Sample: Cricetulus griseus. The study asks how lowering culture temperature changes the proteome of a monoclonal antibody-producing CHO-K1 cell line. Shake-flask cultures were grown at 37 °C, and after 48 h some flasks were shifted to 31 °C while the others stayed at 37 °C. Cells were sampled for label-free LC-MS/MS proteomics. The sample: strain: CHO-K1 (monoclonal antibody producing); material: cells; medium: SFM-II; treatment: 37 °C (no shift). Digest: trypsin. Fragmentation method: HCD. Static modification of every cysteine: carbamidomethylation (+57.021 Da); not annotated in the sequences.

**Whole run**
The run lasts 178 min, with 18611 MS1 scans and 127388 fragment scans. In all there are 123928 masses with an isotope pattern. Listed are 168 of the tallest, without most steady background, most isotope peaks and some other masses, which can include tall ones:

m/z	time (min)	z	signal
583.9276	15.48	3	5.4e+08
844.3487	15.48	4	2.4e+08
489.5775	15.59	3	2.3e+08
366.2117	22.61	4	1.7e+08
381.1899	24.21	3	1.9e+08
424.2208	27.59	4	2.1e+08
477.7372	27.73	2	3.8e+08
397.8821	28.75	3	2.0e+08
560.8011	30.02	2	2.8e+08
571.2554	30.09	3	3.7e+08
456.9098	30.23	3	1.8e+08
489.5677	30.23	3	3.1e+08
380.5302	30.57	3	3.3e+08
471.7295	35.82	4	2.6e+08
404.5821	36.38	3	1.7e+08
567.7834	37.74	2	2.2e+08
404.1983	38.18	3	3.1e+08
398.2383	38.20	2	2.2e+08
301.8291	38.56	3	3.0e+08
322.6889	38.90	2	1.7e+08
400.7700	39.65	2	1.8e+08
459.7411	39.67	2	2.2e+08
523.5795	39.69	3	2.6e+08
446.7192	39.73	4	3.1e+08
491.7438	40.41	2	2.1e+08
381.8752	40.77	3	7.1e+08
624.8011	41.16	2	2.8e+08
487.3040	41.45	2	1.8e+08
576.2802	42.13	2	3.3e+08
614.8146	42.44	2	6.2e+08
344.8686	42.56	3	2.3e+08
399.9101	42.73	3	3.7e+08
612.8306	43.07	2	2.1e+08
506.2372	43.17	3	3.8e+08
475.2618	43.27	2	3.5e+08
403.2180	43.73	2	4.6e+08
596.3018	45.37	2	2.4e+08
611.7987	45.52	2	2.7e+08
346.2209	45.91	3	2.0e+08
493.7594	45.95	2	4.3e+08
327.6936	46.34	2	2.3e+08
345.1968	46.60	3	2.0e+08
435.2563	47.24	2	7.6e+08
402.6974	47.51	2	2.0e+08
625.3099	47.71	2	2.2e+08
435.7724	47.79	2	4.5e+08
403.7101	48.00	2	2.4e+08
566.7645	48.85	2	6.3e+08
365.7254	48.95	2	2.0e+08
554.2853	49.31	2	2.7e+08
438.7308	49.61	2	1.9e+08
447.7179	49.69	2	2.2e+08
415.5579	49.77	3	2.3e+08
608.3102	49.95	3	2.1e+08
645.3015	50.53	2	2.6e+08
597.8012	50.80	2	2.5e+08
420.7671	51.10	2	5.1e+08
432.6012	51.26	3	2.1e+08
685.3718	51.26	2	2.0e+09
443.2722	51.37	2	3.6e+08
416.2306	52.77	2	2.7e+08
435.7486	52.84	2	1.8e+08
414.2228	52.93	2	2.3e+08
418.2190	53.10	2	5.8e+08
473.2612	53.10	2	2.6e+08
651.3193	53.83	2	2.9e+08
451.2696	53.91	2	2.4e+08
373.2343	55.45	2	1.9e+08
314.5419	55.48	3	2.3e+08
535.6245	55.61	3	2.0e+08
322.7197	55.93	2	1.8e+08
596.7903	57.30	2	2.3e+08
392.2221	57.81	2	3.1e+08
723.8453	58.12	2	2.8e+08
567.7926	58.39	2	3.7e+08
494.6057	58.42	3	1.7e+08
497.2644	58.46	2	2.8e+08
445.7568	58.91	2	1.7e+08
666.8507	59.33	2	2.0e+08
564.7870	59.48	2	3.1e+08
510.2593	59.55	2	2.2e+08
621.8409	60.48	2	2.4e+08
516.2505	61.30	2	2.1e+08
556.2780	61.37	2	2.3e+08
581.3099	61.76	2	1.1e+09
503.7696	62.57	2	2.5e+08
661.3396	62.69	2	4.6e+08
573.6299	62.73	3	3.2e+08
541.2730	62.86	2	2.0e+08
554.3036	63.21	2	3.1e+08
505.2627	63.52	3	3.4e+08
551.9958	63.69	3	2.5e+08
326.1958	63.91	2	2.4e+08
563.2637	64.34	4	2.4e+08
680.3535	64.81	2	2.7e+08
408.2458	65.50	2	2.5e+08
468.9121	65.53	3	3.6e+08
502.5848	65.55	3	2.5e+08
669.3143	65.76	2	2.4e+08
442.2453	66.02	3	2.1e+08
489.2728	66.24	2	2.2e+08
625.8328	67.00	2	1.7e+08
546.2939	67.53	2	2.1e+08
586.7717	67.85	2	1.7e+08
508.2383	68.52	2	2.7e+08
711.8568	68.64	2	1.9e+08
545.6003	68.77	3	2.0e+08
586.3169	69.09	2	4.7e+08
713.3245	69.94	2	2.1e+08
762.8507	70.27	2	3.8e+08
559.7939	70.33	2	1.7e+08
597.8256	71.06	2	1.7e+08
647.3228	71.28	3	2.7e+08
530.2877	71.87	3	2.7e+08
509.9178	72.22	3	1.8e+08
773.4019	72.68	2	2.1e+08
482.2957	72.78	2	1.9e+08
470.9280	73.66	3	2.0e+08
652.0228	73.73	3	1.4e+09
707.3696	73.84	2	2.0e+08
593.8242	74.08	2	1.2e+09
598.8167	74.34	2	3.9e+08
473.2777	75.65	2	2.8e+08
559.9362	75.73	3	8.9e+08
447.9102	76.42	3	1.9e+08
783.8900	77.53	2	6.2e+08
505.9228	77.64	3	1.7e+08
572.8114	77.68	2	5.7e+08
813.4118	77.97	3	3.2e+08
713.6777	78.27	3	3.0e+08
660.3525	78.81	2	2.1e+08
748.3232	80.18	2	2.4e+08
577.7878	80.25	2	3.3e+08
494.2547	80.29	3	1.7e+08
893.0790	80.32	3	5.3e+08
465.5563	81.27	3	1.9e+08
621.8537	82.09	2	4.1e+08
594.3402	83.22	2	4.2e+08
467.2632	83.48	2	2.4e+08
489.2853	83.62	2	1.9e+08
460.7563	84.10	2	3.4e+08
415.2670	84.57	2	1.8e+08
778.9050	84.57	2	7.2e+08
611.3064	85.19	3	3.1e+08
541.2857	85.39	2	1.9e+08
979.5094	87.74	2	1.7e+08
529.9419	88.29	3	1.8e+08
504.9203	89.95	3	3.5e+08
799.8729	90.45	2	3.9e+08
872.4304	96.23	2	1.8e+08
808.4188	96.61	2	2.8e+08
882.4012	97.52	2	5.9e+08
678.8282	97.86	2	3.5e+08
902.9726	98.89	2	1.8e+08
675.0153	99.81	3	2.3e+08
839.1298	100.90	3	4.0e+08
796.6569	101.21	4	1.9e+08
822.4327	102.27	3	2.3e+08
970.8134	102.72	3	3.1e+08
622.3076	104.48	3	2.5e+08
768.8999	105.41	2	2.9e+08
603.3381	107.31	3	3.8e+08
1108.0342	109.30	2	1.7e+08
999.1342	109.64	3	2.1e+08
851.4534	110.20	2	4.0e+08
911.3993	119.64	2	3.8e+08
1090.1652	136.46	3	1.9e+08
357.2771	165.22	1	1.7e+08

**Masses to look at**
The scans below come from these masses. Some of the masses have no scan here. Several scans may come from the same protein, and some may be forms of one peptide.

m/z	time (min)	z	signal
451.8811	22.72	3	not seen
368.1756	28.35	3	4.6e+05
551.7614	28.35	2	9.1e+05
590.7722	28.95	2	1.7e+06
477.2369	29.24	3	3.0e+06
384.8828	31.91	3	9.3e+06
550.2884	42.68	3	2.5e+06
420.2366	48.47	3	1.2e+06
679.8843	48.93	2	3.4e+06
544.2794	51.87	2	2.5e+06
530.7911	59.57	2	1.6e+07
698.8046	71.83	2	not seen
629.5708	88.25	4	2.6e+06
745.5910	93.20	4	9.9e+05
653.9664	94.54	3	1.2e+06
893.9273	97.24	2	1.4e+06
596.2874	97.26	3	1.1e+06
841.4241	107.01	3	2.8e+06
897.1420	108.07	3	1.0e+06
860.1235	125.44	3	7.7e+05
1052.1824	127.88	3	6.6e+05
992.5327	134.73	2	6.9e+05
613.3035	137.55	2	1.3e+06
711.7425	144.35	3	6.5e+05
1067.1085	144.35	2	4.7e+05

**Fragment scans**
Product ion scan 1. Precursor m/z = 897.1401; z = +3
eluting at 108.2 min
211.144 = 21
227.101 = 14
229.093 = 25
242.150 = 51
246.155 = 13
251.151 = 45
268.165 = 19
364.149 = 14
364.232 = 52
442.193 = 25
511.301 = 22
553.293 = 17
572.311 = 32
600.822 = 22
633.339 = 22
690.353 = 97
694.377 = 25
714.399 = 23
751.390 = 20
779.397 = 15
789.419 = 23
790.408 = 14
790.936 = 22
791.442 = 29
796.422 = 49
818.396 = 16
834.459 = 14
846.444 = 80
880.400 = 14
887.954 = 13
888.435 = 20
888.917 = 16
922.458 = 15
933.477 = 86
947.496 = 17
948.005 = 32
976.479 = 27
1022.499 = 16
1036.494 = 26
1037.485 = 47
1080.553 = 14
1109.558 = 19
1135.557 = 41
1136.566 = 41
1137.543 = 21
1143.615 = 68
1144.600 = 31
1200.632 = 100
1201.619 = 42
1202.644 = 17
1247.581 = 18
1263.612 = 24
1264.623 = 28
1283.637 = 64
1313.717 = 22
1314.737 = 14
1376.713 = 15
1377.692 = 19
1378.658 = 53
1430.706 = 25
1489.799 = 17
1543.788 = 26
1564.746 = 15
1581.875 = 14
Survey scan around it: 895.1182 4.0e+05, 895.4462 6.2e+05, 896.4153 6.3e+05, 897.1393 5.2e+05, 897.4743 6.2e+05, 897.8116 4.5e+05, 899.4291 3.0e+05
Annotation:
ion	m/z
y7	633.339
y8	690.353
y9	789.419
y10	846.444
y11	933.477
y13	1143.615
y13^2	572.311
y14	1200.632
y14^2	600.822
y15	1313.717
y18^2	790.936
y19^2	834.459
y21^2	947.496
b2	242.150
b7	796.422
b10	1109.558
b12	1263.612
b13	1376.713
b14	1489.799
b7-NH3	779.397
internal-IP	211.144
internal-PE	227.101
internal-GGGG	229.093
internal-PGL	268.165
internal-PESQ	442.193
y18^2 iso1	791.442
y21^2 iso1	948.005
b12 iso1	1264.623
Match: IQIPESQPESPGLLGPISGVGGGGLSSR
Confidence: 90%
Lower-ranked matches: none close

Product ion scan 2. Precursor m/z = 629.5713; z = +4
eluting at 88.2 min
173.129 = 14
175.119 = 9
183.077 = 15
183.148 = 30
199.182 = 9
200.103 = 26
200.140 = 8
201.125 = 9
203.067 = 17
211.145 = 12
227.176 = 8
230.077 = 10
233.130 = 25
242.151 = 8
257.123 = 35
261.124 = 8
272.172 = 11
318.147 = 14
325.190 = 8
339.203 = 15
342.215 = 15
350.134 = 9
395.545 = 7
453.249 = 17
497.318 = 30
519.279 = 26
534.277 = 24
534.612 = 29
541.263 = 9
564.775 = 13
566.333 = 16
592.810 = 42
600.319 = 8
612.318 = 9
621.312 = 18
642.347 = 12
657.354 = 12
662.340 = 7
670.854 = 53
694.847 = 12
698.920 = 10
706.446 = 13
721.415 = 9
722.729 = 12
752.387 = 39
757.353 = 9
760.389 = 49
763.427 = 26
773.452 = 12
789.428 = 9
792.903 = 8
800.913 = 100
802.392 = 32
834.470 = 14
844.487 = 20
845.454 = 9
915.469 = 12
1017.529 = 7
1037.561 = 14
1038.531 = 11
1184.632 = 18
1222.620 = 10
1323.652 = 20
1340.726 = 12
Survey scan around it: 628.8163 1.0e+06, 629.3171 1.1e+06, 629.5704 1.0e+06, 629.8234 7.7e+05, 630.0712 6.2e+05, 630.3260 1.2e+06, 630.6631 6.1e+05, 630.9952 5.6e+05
Annotation:
ion	m/z
y1	175.119
y2	272.172
y4	497.318
y6	721.415
y9	1037.561
y9^2	519.279
y10	1184.632
y10^2	592.810
y10^3	395.545
y11^2	642.347
y12	1340.726
y12^2	670.854
y13^2	752.387
y14^2	800.913
y14^3	534.277
y19^3	722.729
b2	203.067
b3	350.134
b8	915.469
y12-NH3^2	662.340
internal-PI-CO	183.148
internal-PI	211.145
internal-PY-CO	233.130
internal-IQ	242.151
internal-PY	261.124
internal-PYG	318.147
internal-NLP	325.190
internal-PIQ	339.203
internal-PIQN	453.249
internal-PIQNL	566.333
y14^3 iso1	534.612
Match: SDFPIQNLPYGVFSTQSHPKPR
Confidence: 99%
Lower-ranked matches: none close

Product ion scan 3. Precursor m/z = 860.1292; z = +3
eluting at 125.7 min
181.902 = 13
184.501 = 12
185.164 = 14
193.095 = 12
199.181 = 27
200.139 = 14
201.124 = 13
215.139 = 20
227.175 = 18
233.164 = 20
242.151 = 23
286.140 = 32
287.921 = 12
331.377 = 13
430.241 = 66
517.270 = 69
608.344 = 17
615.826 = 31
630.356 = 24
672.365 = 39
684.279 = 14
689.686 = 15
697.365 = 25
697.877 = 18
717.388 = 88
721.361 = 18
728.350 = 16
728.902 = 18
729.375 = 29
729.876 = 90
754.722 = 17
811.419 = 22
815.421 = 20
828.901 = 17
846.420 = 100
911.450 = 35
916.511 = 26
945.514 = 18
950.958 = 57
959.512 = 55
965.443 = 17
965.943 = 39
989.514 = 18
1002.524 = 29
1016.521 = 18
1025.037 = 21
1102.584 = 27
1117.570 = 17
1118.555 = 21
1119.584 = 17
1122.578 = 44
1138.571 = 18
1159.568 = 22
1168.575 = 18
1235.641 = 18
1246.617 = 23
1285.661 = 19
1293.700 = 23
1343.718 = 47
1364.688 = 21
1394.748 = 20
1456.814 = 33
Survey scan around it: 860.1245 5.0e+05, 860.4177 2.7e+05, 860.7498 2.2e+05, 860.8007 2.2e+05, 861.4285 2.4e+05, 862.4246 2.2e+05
Annotation:
ion	m/z
y4	430.241
y5	517.270
y6	630.356
y7	717.388
y8	846.420
y9	959.512
y10	1122.578
y11	1235.641
y19^2	1002.524
b2	227.175
b8	916.511
b10	1102.584
b11^2	608.344
b13	1343.718
b13^2	672.365
b14	1456.814
b14^2	728.902
y21-NH3^2	1119.584
a2	199.181
internal-SI	201.124
internal-VGE	286.140
Match: IIPNHELVGELAGLYLESISPSAR
Confidence: 99%
Lower-ranked matches: none close

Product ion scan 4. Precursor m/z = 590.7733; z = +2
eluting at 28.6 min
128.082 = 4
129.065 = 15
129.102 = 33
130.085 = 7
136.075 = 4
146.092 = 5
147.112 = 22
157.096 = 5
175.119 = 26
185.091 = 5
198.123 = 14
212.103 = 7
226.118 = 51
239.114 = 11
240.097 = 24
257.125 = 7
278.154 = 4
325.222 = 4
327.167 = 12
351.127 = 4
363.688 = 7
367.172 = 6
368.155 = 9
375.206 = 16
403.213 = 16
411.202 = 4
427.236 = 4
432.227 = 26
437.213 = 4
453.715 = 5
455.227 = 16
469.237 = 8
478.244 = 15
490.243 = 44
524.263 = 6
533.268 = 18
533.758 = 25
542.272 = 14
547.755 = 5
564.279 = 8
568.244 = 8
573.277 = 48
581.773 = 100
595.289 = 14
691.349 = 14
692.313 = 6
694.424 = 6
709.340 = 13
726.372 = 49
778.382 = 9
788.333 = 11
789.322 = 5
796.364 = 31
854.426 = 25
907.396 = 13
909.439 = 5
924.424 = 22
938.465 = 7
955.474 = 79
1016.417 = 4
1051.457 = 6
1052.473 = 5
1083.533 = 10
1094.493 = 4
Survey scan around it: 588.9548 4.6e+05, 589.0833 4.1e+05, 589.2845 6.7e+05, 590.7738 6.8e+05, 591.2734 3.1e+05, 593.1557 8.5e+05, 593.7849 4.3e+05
Annotation:
ion	m/z
y1	147.112
y7	924.424
y8	1052.473
b2	257.125
y1-H2O	129.102
y1-NH3	130.085
y7-NH3	907.396
y7-H2O^2	453.715
b2-H2O	239.114
b2-NH3	240.097
b8-H2O	1016.417
parent-H2O^2	581.773
Match: QQTCLDCKK
Confidence: 45%
Lower-ranked matches: none close

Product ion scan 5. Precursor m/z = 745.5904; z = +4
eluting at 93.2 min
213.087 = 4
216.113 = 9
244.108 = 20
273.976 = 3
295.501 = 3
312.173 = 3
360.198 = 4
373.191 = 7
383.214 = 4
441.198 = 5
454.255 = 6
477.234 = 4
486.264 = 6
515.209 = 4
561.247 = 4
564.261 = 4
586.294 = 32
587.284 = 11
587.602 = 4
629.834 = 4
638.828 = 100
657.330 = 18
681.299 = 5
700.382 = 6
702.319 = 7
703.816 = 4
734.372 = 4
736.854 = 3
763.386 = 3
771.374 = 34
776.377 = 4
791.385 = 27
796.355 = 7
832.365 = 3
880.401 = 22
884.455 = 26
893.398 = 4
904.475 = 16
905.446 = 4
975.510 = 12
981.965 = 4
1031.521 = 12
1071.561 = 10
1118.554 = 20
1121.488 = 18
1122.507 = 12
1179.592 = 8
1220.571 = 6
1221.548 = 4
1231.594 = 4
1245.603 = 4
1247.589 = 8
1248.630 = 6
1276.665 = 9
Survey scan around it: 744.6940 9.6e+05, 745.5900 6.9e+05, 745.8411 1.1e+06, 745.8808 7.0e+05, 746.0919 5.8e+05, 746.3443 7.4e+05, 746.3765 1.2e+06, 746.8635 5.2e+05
Annotation:
ion	m/z
y2	312.173
y3	383.214
y4	454.255
y6	700.382
y11	1245.603
y13^2	796.355
y15^2	880.401
b6	681.299
b8	893.398
b10	1121.488
b10^2	561.247
b11	1220.571
Match: SIHPDMPDLDVPAWCSSNQEFVAAHR
Confidence: 90%
Lower-ranked matches: none close

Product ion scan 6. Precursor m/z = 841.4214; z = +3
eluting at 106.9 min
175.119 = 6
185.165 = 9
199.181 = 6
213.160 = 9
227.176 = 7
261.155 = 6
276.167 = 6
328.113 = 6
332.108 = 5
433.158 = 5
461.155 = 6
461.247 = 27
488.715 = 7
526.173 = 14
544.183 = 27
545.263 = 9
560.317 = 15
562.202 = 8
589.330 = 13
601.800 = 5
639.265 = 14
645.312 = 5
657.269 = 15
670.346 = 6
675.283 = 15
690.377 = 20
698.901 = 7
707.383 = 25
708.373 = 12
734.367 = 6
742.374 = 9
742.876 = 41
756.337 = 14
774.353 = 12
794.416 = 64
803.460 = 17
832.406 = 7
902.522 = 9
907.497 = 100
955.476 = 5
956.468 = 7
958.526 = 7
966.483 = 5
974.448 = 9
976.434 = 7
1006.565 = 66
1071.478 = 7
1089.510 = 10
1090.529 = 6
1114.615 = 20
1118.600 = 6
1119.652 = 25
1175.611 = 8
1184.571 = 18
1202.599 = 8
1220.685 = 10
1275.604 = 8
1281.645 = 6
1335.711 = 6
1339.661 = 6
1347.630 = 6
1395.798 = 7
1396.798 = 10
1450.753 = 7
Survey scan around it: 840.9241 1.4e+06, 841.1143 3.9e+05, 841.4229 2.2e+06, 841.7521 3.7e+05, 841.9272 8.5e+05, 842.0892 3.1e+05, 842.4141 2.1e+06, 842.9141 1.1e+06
Annotation:
ion	m/z
y2	261.155
y6	589.330
y7	690.377
y8	803.460
y9	902.522
y11	1118.600
y12	1175.611
b10	1071.478
b11	1184.571
b12	1347.630
Match: SASDPIHTFDLYGSEVITGTVANK
Confidence: 90%
Lower-ranked matches: none close
Likely co-fragmented peptide: ETDDTLVLSFVGQTR, charge 2, m/z 840.93; its peaks: y1 175.119, y2 276.167, y4 461.247, y5 560.317, b5 562.202, b6 675.283, y6 707.383, b7 774.353, y7 794.416, y8 907.497, y9 1006.565, y10 1119.652, y13 1450.753

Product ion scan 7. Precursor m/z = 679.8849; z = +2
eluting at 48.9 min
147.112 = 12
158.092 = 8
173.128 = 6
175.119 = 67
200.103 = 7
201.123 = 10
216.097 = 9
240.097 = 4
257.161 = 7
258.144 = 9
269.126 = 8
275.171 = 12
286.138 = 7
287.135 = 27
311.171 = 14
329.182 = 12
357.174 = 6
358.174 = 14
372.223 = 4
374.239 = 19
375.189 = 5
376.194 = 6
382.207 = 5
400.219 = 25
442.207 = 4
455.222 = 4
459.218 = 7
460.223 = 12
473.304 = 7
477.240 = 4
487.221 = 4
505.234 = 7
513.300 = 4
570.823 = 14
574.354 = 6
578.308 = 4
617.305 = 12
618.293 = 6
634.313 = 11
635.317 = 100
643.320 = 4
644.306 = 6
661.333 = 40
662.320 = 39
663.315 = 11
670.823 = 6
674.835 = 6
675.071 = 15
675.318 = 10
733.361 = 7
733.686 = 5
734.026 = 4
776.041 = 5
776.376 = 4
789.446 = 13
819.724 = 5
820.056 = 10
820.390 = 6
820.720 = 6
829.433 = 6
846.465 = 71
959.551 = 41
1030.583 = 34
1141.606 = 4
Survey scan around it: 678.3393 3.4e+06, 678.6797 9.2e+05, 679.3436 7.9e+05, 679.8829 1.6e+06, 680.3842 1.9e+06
Annotation:
ion	m/z
y1	147.112
y2	275.171
y3	374.239
y4	473.304
y5	574.354
y7	789.446
y8	846.465
y9	959.551
y10	1030.583
b2	201.123
b3	329.182
b4	400.219
b5	513.300
y2-H2O	257.161
y2-NH3	258.144
y8-NH3	829.433
y11-H2O^2	570.823
b3-H2O	311.171
b4-H2O	382.207
a2	173.128
a4	372.223
internal-SQA-H2O	269.126
internal-SQA	287.135
Match: LSQALGNTTVVQK
Confidence: 99%
Lower-ranked matches: none close

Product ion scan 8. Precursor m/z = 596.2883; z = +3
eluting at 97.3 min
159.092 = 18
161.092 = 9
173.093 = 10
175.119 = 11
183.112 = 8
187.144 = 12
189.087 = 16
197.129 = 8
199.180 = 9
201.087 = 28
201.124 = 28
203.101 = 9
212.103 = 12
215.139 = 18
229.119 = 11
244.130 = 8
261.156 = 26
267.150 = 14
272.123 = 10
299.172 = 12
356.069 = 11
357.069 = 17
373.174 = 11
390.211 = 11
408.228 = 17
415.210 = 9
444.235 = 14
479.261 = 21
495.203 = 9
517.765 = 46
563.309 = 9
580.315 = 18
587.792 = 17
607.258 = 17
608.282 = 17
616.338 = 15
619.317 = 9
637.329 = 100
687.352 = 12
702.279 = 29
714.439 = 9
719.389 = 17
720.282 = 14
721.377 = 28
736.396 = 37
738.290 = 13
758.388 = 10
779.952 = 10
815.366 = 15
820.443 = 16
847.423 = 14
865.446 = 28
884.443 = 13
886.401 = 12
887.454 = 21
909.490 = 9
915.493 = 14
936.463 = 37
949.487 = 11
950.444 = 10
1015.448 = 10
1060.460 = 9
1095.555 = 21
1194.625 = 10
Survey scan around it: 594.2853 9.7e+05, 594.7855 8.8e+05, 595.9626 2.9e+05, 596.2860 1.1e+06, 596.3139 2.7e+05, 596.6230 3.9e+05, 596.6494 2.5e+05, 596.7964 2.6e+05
Annotation:
ion	m/z
y2	261.156
y3	408.228
y4	479.261
y5	580.315
y6	637.329
y7	736.396
y8	865.446
y9	936.463
b2	189.087
b6	607.258
b7	738.290
y2-NH3	244.130
y3-H2O	390.211
y6-H2O	619.317
y8-H2O	847.423
b3-H2O	272.123
b4-H2O	373.174
b7-H2O	720.282
a2	161.092
Match: STTTTDMIAEVGTAFNK
Confidence: 99%
Lower-ranked matches: none close

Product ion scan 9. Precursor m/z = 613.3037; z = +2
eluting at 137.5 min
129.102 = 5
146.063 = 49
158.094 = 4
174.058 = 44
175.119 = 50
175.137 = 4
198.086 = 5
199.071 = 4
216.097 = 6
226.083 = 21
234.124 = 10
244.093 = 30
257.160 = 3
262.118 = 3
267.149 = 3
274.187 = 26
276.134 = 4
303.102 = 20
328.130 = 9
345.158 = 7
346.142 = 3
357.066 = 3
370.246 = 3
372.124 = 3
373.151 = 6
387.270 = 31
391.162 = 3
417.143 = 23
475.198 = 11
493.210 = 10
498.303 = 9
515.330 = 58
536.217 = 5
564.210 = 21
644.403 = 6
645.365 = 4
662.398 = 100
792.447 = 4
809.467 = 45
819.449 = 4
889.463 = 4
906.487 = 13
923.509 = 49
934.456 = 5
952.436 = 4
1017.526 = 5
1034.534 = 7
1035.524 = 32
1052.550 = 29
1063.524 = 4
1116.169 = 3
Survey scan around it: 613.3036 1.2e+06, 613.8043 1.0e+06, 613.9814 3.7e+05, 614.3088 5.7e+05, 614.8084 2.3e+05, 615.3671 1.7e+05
Annotation:
ion	m/z
y1	175.119
y2	274.187
y3	387.270
y4	515.330
y5	662.398
y6	809.467
y7	923.509
y8	1052.550
b1	174.058
b2	303.102
b3	417.143
b4	564.210
y1-NH3	158.094
y2-NH3	257.160
y3-NH3	370.246
y4-NH3	498.303
y5-NH3	645.365
y6-NH3	792.447
y7-NH3	906.487
y8-H2O	1034.534
y8-NH3	1035.524
a1	146.063
a4	536.217
internal-EN-CO	216.097
internal-EN-H2O	226.083
internal-NF-CO	234.124
internal-EN	244.093
internal-NF	262.118
internal-FQ	276.134
internal-ENF-H2O	373.151
internal-ENF	391.162
Match: [Acetyl]-MENFFQLVR
Confidence: 99%
Lower-ranked matches: none close

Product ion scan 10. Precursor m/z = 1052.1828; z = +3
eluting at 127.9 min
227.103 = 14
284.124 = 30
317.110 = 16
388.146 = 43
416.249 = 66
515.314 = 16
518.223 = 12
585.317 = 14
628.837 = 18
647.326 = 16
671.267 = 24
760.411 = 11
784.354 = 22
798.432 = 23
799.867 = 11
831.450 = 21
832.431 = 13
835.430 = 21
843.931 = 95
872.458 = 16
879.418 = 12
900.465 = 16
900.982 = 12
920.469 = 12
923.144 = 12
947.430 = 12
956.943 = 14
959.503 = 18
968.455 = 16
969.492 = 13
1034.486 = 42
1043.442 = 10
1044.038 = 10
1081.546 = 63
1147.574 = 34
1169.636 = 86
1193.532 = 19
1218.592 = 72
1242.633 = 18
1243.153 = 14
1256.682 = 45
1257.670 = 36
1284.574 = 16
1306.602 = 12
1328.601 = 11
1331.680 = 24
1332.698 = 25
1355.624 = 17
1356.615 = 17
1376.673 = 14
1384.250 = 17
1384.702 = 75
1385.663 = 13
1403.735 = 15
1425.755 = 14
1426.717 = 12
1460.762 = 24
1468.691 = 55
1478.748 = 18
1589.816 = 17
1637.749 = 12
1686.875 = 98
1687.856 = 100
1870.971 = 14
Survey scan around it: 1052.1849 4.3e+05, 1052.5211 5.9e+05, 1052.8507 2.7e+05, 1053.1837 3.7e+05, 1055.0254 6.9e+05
Annotation:
ion	m/z
y5	647.326
y6	760.411
y7	831.450
y8	959.503
y10	1169.636
y10^2	585.317
y11	1256.682
y11^2	628.837
y12	1403.735
y13	1460.762
y14	1589.816
y15	1686.875
y15^2	843.931
y16^2	900.465
y17	1870.971
y23^2	1242.633
b5	388.146
b8	671.267
b14	1284.574
b15	1355.624
b16	1468.691
y15-NH3^2	835.430
internal-PE	227.103
internal-PGE	284.124
internal-GGSD	317.110
internal-PEGFS	518.223
Match: AGGSDPGEGEEGKIALPEGFSPIQALEELEK
Confidence: 90%
Lower-ranked matches: none close

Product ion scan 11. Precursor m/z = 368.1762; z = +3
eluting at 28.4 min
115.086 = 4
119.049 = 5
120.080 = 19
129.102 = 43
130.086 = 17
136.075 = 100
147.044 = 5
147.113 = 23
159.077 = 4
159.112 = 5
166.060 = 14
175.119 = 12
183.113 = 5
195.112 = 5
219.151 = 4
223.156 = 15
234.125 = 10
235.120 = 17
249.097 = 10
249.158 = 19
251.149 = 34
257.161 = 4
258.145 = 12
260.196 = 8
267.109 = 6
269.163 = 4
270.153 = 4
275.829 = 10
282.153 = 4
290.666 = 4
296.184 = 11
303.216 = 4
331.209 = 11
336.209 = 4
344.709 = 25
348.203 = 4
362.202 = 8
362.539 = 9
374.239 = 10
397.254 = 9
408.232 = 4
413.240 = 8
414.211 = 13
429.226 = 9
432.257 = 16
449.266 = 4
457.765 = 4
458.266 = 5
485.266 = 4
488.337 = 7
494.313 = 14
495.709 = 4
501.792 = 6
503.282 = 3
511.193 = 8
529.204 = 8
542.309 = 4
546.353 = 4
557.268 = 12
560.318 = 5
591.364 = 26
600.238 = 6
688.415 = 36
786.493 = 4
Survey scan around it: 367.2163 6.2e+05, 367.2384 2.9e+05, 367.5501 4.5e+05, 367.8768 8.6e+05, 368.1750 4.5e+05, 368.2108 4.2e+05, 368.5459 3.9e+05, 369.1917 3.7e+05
Annotation:
ion	m/z
y1	147.113
y3	374.239
y4	503.282
b2	267.109
b4	529.204
b5	600.238
y1-H2O	129.102
y1-NH3	130.086
y2-H2O	257.161
y2-NH3	258.145
y4-H2O	485.266
b2-H2O	249.097
b4-H2O	511.193
Imm-F	120.080
Match: EHFDAEVQK
Confidence: 99%
Lower-ranked matches: none close
Likely co-fragmented peptide: YLHPPPHLK, charge 3, m/z 367.88; its peaks: y2 260.196, y3 397.254, b3 414.211, y5 591.364, y6 688.415

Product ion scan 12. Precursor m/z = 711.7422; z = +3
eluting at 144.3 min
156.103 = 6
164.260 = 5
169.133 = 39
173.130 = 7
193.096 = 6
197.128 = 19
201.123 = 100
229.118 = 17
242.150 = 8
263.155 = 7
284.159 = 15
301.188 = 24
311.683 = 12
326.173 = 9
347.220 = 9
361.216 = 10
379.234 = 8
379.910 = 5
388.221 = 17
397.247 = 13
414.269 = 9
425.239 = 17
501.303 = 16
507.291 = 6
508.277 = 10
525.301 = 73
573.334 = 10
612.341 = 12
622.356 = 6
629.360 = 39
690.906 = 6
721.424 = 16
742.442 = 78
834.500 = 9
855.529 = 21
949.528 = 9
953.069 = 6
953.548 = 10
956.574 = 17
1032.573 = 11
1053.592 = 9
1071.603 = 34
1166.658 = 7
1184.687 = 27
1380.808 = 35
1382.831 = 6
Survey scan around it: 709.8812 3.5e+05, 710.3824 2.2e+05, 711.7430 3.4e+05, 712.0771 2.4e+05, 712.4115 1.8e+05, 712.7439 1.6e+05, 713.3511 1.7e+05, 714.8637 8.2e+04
Annotation:
ion	m/z
y3	301.188
y4	388.221
y5	501.303
y6	629.360
y7	742.442
y8	855.529
y9	956.574
y10	1071.603
y11	1184.687
y13	1380.808
y13^2	690.906
b2	229.118
b3	326.173
b4	425.239
b9	949.528
y3-NH3	284.159
y5-H2O^2	242.150
y6-NH3	612.341
y10-H2O	1053.592
a2	201.123
a4	397.247
internal-PV-CO	169.133
internal-PV	197.128
internal-PVSLQ	525.301
internal-PVSLQP	622.356
Match: DIPVSLQPVLDTLLQLSGPK
Confidence: 99%
Lower-ranked matches: none close

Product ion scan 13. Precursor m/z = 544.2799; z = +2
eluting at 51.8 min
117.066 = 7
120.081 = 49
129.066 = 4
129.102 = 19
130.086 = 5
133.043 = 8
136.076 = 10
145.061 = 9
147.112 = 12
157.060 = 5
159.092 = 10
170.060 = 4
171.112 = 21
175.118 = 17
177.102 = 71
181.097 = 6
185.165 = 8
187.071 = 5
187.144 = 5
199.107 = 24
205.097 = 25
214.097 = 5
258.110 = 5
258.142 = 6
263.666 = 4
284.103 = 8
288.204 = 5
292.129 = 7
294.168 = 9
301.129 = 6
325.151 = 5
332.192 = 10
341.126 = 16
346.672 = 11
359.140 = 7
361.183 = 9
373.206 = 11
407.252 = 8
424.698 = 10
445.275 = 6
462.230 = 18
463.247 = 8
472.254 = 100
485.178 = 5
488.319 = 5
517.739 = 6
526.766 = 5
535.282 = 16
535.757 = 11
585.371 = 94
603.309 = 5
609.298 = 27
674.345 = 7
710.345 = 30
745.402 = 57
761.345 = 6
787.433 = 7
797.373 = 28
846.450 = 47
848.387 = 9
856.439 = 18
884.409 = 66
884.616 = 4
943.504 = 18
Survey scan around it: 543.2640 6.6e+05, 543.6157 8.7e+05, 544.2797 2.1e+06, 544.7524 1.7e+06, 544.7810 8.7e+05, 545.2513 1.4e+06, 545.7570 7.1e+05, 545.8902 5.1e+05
Annotation:
ion	m/z
y1	175.118
y2	288.204
y4	488.319
y5	585.371
y6	745.402
y6^2	373.206
y7	846.450
y8	943.504
y8^2	472.254
b2	145.061
y8-H2O^2	463.247
b4-H2O	325.151
b5-H2O	485.178
a2	117.066
internal-PTC-H2O	341.126
internal-PTC	359.140
Imm-C(cam)	133.043
Match: GSPTCPSLLR
Confidence: 99%
Lower-ranked matches: none close
Likely co-fragmented peptide: GFSSTFTGER, charge 2, m/z 544.75; its peaks: b2 205.097, b3 292.129, y3 361.183, y4 462.230, y5 609.298, y6 710.345, y7 797.373, y8 884.409

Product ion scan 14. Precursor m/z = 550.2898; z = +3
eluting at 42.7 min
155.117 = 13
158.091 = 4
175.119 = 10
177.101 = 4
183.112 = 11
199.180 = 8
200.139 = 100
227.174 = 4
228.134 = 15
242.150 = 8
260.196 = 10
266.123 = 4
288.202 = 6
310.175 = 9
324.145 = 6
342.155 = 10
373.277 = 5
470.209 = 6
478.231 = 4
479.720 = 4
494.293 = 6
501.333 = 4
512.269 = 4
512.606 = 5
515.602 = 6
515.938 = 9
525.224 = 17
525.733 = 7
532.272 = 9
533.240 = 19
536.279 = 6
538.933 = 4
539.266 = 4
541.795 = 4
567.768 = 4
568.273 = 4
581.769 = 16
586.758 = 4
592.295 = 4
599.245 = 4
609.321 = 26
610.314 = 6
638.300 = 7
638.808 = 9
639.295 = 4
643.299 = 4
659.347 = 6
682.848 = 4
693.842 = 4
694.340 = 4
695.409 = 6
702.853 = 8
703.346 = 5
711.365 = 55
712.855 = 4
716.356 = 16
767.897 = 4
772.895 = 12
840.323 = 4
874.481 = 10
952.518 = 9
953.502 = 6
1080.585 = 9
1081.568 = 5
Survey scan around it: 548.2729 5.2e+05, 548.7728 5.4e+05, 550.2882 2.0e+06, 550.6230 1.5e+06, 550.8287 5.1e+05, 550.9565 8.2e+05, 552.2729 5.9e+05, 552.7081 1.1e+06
Annotation:
ion	m/z
y2	260.196
y3	373.277
y4	501.333
y6	695.409
y8	952.518
y9	1080.585
y10^2	609.321
y11^2	682.848
y12^2	711.365
y13^2	767.897
b2	228.134
y9-NH3^2	532.272
y12-NH3^2	702.853
a2	200.139
internal-LL-CO	199.180
internal-LL	227.174
internal-QL	242.150
internal-HQ	266.123
internal-GFH	342.155
Match: NIGFHQEQGHQLLK
Confidence: 99%
Lower-ranked matches: none close

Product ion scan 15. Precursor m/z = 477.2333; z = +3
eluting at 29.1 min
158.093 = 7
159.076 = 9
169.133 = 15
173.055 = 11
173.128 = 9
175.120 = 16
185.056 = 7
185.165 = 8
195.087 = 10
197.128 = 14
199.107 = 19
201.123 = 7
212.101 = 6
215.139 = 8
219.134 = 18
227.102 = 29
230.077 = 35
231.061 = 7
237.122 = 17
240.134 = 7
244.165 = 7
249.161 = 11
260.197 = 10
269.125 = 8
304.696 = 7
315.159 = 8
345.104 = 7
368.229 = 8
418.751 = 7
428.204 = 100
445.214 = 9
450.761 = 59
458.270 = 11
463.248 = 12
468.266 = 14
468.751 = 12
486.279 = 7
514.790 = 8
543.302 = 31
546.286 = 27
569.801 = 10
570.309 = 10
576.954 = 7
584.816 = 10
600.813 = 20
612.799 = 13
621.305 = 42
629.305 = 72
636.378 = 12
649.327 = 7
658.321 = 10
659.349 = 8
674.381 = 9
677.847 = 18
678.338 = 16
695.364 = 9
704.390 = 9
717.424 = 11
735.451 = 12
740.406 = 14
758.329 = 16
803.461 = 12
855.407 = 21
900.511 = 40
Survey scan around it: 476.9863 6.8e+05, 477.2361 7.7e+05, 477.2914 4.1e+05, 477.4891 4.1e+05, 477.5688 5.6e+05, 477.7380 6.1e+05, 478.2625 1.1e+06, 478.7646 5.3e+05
Annotation:
ion	m/z
y2	260.197
y6	704.390
y7	803.461
y8	900.511
y8^2	450.761
y9^2	486.279
y10^2	514.790
y11^2	543.302
y12^2	600.813
y13^2	658.321
b3	230.077
b4	345.104
y13-H2O^2	649.327
Match: GGDDGGAPVDKNSLK
Confidence: 99%
Lower-ranked matches: none close

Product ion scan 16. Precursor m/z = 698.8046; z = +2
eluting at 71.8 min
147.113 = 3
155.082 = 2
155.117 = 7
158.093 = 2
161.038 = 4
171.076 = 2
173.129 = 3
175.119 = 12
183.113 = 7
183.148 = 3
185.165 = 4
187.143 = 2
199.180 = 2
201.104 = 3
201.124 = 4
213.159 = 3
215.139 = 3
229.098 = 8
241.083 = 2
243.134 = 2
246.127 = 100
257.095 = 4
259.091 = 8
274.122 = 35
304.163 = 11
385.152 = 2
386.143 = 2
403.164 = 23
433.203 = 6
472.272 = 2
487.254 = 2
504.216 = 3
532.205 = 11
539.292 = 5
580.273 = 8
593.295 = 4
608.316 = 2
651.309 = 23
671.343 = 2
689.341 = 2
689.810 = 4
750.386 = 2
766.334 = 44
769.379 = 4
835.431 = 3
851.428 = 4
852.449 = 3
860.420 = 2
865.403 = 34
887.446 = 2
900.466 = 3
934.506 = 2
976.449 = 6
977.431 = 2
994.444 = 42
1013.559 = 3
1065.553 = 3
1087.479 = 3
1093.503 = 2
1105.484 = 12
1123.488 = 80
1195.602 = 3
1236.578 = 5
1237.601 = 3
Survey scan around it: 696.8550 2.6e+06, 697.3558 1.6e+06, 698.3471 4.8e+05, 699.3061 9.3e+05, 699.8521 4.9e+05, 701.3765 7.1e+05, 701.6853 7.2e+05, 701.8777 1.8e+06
Annotation:
ion	m/z
y1	175.119
y2	304.163
y3	433.203
y4	580.273
y5	651.309
y6	766.334
y7	865.403
y8	994.444
y9	1123.488
y10	1236.578
b2	274.122
b3	403.164
b4	532.205
y1-NH3	158.093
y9-H2O	1105.484
b3-H2O	385.152
a2	246.127
internal-LE-CO	215.139
internal-EE-H2O	241.083
internal-LE	243.134
internal-EE	259.091
Match: CLEEVDAFEER
Confidence: 99%
Lower-ranked matches: none close

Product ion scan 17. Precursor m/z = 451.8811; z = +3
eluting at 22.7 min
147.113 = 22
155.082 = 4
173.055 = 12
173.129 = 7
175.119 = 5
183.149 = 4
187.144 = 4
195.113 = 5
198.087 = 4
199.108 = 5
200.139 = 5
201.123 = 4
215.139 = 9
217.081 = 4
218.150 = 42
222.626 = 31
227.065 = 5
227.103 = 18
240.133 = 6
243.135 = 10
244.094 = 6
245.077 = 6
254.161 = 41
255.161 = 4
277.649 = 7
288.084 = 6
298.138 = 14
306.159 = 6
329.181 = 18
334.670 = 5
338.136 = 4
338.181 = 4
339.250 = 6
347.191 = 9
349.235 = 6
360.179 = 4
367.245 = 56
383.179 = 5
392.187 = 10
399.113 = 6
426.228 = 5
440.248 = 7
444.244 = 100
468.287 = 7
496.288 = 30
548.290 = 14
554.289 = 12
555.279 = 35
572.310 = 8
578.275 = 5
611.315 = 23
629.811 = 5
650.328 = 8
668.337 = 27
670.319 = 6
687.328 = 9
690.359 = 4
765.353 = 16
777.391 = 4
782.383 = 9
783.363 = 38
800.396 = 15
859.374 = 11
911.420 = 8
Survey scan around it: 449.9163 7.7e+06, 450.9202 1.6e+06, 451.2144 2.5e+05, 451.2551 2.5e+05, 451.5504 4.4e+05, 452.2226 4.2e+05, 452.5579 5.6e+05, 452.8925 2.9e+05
Annotation: -
Match: unidentified
Some peaks fit a peptide that may have been co-isolated: RPLEDGDQPEAK, charge 3, m/z 452.22; its peaks: y1 147.113, y2 218.150, b2 254.161, y3 347.191, b3 367.245, y4 444.244, b4 496.288, b5 611.315, b6 668.337, y6 687.328, b7 783.363, y8 859.374, b8 911.420

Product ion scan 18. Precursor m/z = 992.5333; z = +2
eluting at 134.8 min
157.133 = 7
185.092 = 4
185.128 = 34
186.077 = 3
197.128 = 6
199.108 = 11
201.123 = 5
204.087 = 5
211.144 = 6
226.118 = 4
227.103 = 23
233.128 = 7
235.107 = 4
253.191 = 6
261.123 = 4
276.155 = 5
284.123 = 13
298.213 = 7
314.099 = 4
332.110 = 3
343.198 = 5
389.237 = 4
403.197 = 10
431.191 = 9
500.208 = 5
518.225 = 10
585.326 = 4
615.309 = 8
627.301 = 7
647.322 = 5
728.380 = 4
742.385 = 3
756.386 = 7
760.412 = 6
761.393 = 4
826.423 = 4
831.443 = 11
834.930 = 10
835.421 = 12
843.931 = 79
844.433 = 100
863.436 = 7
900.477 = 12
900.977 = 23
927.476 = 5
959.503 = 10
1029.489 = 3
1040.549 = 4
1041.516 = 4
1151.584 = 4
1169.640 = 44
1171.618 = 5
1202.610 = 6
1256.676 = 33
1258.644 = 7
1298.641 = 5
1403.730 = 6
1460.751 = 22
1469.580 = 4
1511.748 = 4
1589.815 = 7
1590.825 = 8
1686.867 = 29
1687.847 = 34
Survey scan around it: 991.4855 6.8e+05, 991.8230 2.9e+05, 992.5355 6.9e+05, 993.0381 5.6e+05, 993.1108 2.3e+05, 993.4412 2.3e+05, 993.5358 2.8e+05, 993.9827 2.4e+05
Against scan 10, the neutral mass is about 1170.47 Da lighter. Shared peaks include that scan's y10^2, y11, y12, y13, y14, y15, y15^2 and y16^2. Moved by the same mass: that scan's b16 to 298.213 (b3 here).
Annotation:
ion	m/z
y2	276.155
y3	389.237
y5	647.322
y6	760.412
y7	831.443
y8	959.503
y10	1169.640
y10^2	585.326
y11	1256.676
y12	1403.730
y13	1460.751
y14	1589.815
y15	1686.867
y15^2	843.931
y16^2	900.477
b2	185.128
b3	298.213
y6-H2O	742.385
y15-H2O^2	834.930
y15-NH3^2	835.421
y17-NH3^2	927.476
a2	157.133
internal-SP	185.092
internal-PE-CO	199.108
internal-LP	211.144
internal-PE	227.103
internal-FS	235.107
internal-PEG	284.123
internal-PEGF	431.191
internal-PEGFS	518.225
y15^2 iso1	844.433
y16^2 iso1	900.977
y14 iso1	1590.825
Match: IALPEGFSPIQALEELEK
Confidence: 99%
Lower-ranked matches: none close

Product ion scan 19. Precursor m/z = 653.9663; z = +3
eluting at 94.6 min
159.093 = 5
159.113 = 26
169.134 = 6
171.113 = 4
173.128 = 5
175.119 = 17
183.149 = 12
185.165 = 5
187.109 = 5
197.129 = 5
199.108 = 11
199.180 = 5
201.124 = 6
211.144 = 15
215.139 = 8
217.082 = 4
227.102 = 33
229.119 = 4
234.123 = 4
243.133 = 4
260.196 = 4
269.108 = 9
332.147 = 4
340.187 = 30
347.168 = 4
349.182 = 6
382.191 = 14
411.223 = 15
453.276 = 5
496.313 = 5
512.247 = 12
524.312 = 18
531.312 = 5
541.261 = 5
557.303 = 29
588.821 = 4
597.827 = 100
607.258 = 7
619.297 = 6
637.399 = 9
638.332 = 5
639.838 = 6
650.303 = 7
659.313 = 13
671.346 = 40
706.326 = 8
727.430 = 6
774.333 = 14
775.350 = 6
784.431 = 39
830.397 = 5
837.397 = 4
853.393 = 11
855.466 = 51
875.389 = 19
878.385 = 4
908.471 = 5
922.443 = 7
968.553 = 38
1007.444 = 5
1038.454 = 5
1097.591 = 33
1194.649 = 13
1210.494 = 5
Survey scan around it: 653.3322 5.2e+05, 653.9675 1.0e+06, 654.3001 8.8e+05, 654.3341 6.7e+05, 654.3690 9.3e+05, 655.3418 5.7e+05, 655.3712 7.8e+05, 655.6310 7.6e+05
Annotation:
ion	m/z
y1	175.119
y3	349.182
y4	512.247
y5	659.313
y6	774.333
y7	875.389
y8	1038.454
y10	1210.494
b2	269.108
b3	382.191
b9	922.443
y15-H2O^2	837.397
b6-H2O	619.297
Match: MHLPASIGDYTDFYSSR
Confidence: 99%
Lower-ranked matches: none close

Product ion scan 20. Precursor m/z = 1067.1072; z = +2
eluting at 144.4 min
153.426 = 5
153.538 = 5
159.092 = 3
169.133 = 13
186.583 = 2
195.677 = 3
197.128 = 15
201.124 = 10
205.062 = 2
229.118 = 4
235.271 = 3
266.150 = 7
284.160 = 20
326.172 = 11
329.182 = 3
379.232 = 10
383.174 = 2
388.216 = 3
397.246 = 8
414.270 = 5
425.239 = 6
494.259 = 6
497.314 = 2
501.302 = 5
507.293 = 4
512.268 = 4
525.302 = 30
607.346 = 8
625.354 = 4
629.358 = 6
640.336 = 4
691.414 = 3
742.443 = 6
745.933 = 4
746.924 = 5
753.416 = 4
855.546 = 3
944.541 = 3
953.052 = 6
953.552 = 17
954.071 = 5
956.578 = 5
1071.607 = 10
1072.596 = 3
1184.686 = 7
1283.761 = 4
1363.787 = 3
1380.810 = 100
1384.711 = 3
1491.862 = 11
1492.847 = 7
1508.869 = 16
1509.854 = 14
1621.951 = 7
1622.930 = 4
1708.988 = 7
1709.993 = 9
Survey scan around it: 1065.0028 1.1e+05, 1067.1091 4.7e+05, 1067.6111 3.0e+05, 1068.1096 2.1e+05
Same neutral mass as scan 12, at another charge and at about the same time. The peaks in common include scan 12's y4, y5, y6, y7, y9, y10, y11 and y13.
Annotation:
ion	m/z
y4	388.216
y5	501.302
y6	629.358
y7	742.443
y9	956.578
y10	1071.607
y11	1184.686
y12	1283.761
y13	1380.810
y14	1508.869
y15	1621.951
y16	1708.988
y18^2	953.052
b2	229.118
b3	326.172
b4	425.239
b5	512.268
b6	625.354
b7	753.416
y3-NH3	284.160
y13-NH3	1363.787
y14-NH3	1491.862
y14-H2O^2	745.933
y18-NH3^2	944.541
b5-H2O	494.259
b6-H2O	607.346
a2	201.124
a4	397.246
internal-PV-CO	169.133
internal-PV	197.128
internal-SLQ	329.182
internal-PVSLQ	525.302
y16 iso1	1709.993
Match: DIPVSLQPVLDTLLQLSGPK
Confidence: 99%
Lower-ranked matches: none close

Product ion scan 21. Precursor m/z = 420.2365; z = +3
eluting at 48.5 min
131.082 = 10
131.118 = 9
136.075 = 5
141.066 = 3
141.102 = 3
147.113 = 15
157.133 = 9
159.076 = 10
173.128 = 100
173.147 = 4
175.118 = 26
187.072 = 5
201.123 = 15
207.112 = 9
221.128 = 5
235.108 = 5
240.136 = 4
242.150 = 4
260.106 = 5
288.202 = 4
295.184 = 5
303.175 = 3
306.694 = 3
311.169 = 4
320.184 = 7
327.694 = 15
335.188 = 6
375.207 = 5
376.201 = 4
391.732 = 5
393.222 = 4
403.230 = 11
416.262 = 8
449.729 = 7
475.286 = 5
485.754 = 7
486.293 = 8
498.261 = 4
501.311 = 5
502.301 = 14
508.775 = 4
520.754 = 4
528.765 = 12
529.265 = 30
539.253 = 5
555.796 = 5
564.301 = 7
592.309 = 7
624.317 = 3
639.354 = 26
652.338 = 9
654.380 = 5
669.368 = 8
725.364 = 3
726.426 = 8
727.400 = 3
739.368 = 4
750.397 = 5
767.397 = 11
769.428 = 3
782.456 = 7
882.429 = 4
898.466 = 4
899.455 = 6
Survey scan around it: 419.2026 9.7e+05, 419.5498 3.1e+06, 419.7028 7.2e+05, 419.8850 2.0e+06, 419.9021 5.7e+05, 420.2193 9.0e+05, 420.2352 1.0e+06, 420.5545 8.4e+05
Annotation:
ion	m/z
y1	147.113
y5	475.286
y7	669.368
y7^2	335.188
y8	782.456
y8^2	391.732
y10^2	508.775
b2	242.150
y7-NH3	652.338
y11-NH3^2	564.301
b3-H2O	311.169
Match: LQSFLGHTGAVK as its M+1 isotope
Confidence: 70%
Lower-ranked matches: none close

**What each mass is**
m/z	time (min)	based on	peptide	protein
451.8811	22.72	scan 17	unknown	-
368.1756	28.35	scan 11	EHFDAEVQK	Tpmt
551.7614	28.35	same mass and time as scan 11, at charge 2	EHFDAEVQK	Tpmt
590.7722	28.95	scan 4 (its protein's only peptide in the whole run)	QQTCLDCKK (only a guess)	Rffl, if the peptide is right (rests on one peptide)
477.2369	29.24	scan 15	GGDDGGAPVDKNSLK	Wdr81
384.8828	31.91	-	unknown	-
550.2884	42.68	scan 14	NIGFHQEQGHQLLK	Tpmt
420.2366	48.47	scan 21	LQSFLGHTGAVK as its M+1 isotope (uncertain)	Wdr81, if the peptide is right
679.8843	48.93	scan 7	LSQALGNTTVVQK	Naxd
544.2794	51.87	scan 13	GSPTCPSLLR	Wdr81
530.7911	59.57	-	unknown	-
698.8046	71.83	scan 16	CLEEVDAFEER	Tpmt
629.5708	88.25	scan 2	SDFPIQNLPYGVFSTQSHPKPR	Fah
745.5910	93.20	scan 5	SIHPDMPDLDVPAWCSSNQEFVAAHR	Wdr81
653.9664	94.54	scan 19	MHLPASIGDYTDFYSSR	Fah
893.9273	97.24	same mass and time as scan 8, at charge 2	STTTTDMIAEVGTAFNK	Naxd
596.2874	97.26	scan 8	STTTTDMIAEVGTAFNK	Naxd
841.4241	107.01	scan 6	SASDPIHTFDLYGSEVITGTVANK	Wdr81
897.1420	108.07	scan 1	IQIPESQPESPGLLGPISGVGGGGLSSR	Wdr81
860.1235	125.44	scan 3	IIPNHELVGELAGLYLESISPSAR	Wdr81
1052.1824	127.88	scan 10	AGGSDPGEGEEGKIALPEGFSPIQALEELEK	Wdr81
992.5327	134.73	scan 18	IALPEGFSPIQALEELEK	Wdr81
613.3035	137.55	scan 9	[Acetyl]-MENFFQLVR	Naxd
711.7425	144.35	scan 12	DIPVSLQPVLDTLLQLSGPK	Wdr81
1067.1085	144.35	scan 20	DIPVSLQPVLDTLLQLSGPK	Wdr81

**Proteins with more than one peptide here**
- Scans 1, 3, 5, 6, 10, 12, 13, 15, 18 and 20: 9 peptides of WD repeat-containing protein 81 (Wdr81, A0A9J7GD94). These scans cover residues 209-218, 502-527, 702-732, 809-828, 1120-1134, 1508-1531, 1573-1600 and 1871-1894 of its 1945 residues. Scan 21 may belong here too.
- Scans 2 and 19: 2 peptides of Fumarylacetoacetase (Fah, A0A3L7HX59). These scans cover residues 10-31 and 115-131 of its 419 residues.
- Scans 7, 8 and 9: 3 peptides of ATP-dependent (S)-NAD(P)H-hydrate dehydratase (Naxd, A0A8C2M7B4). These scans cover residues 71-79, 255-267 and 348-364 of its 368 residues.
- Scans 11, 14 and 16: 3 peptides of Thiopurine S-methyltransferase (Tpmt, A0A8C2LC84). These scans cover residues 11-19, 36-49 and 215-225 of its 244 residues.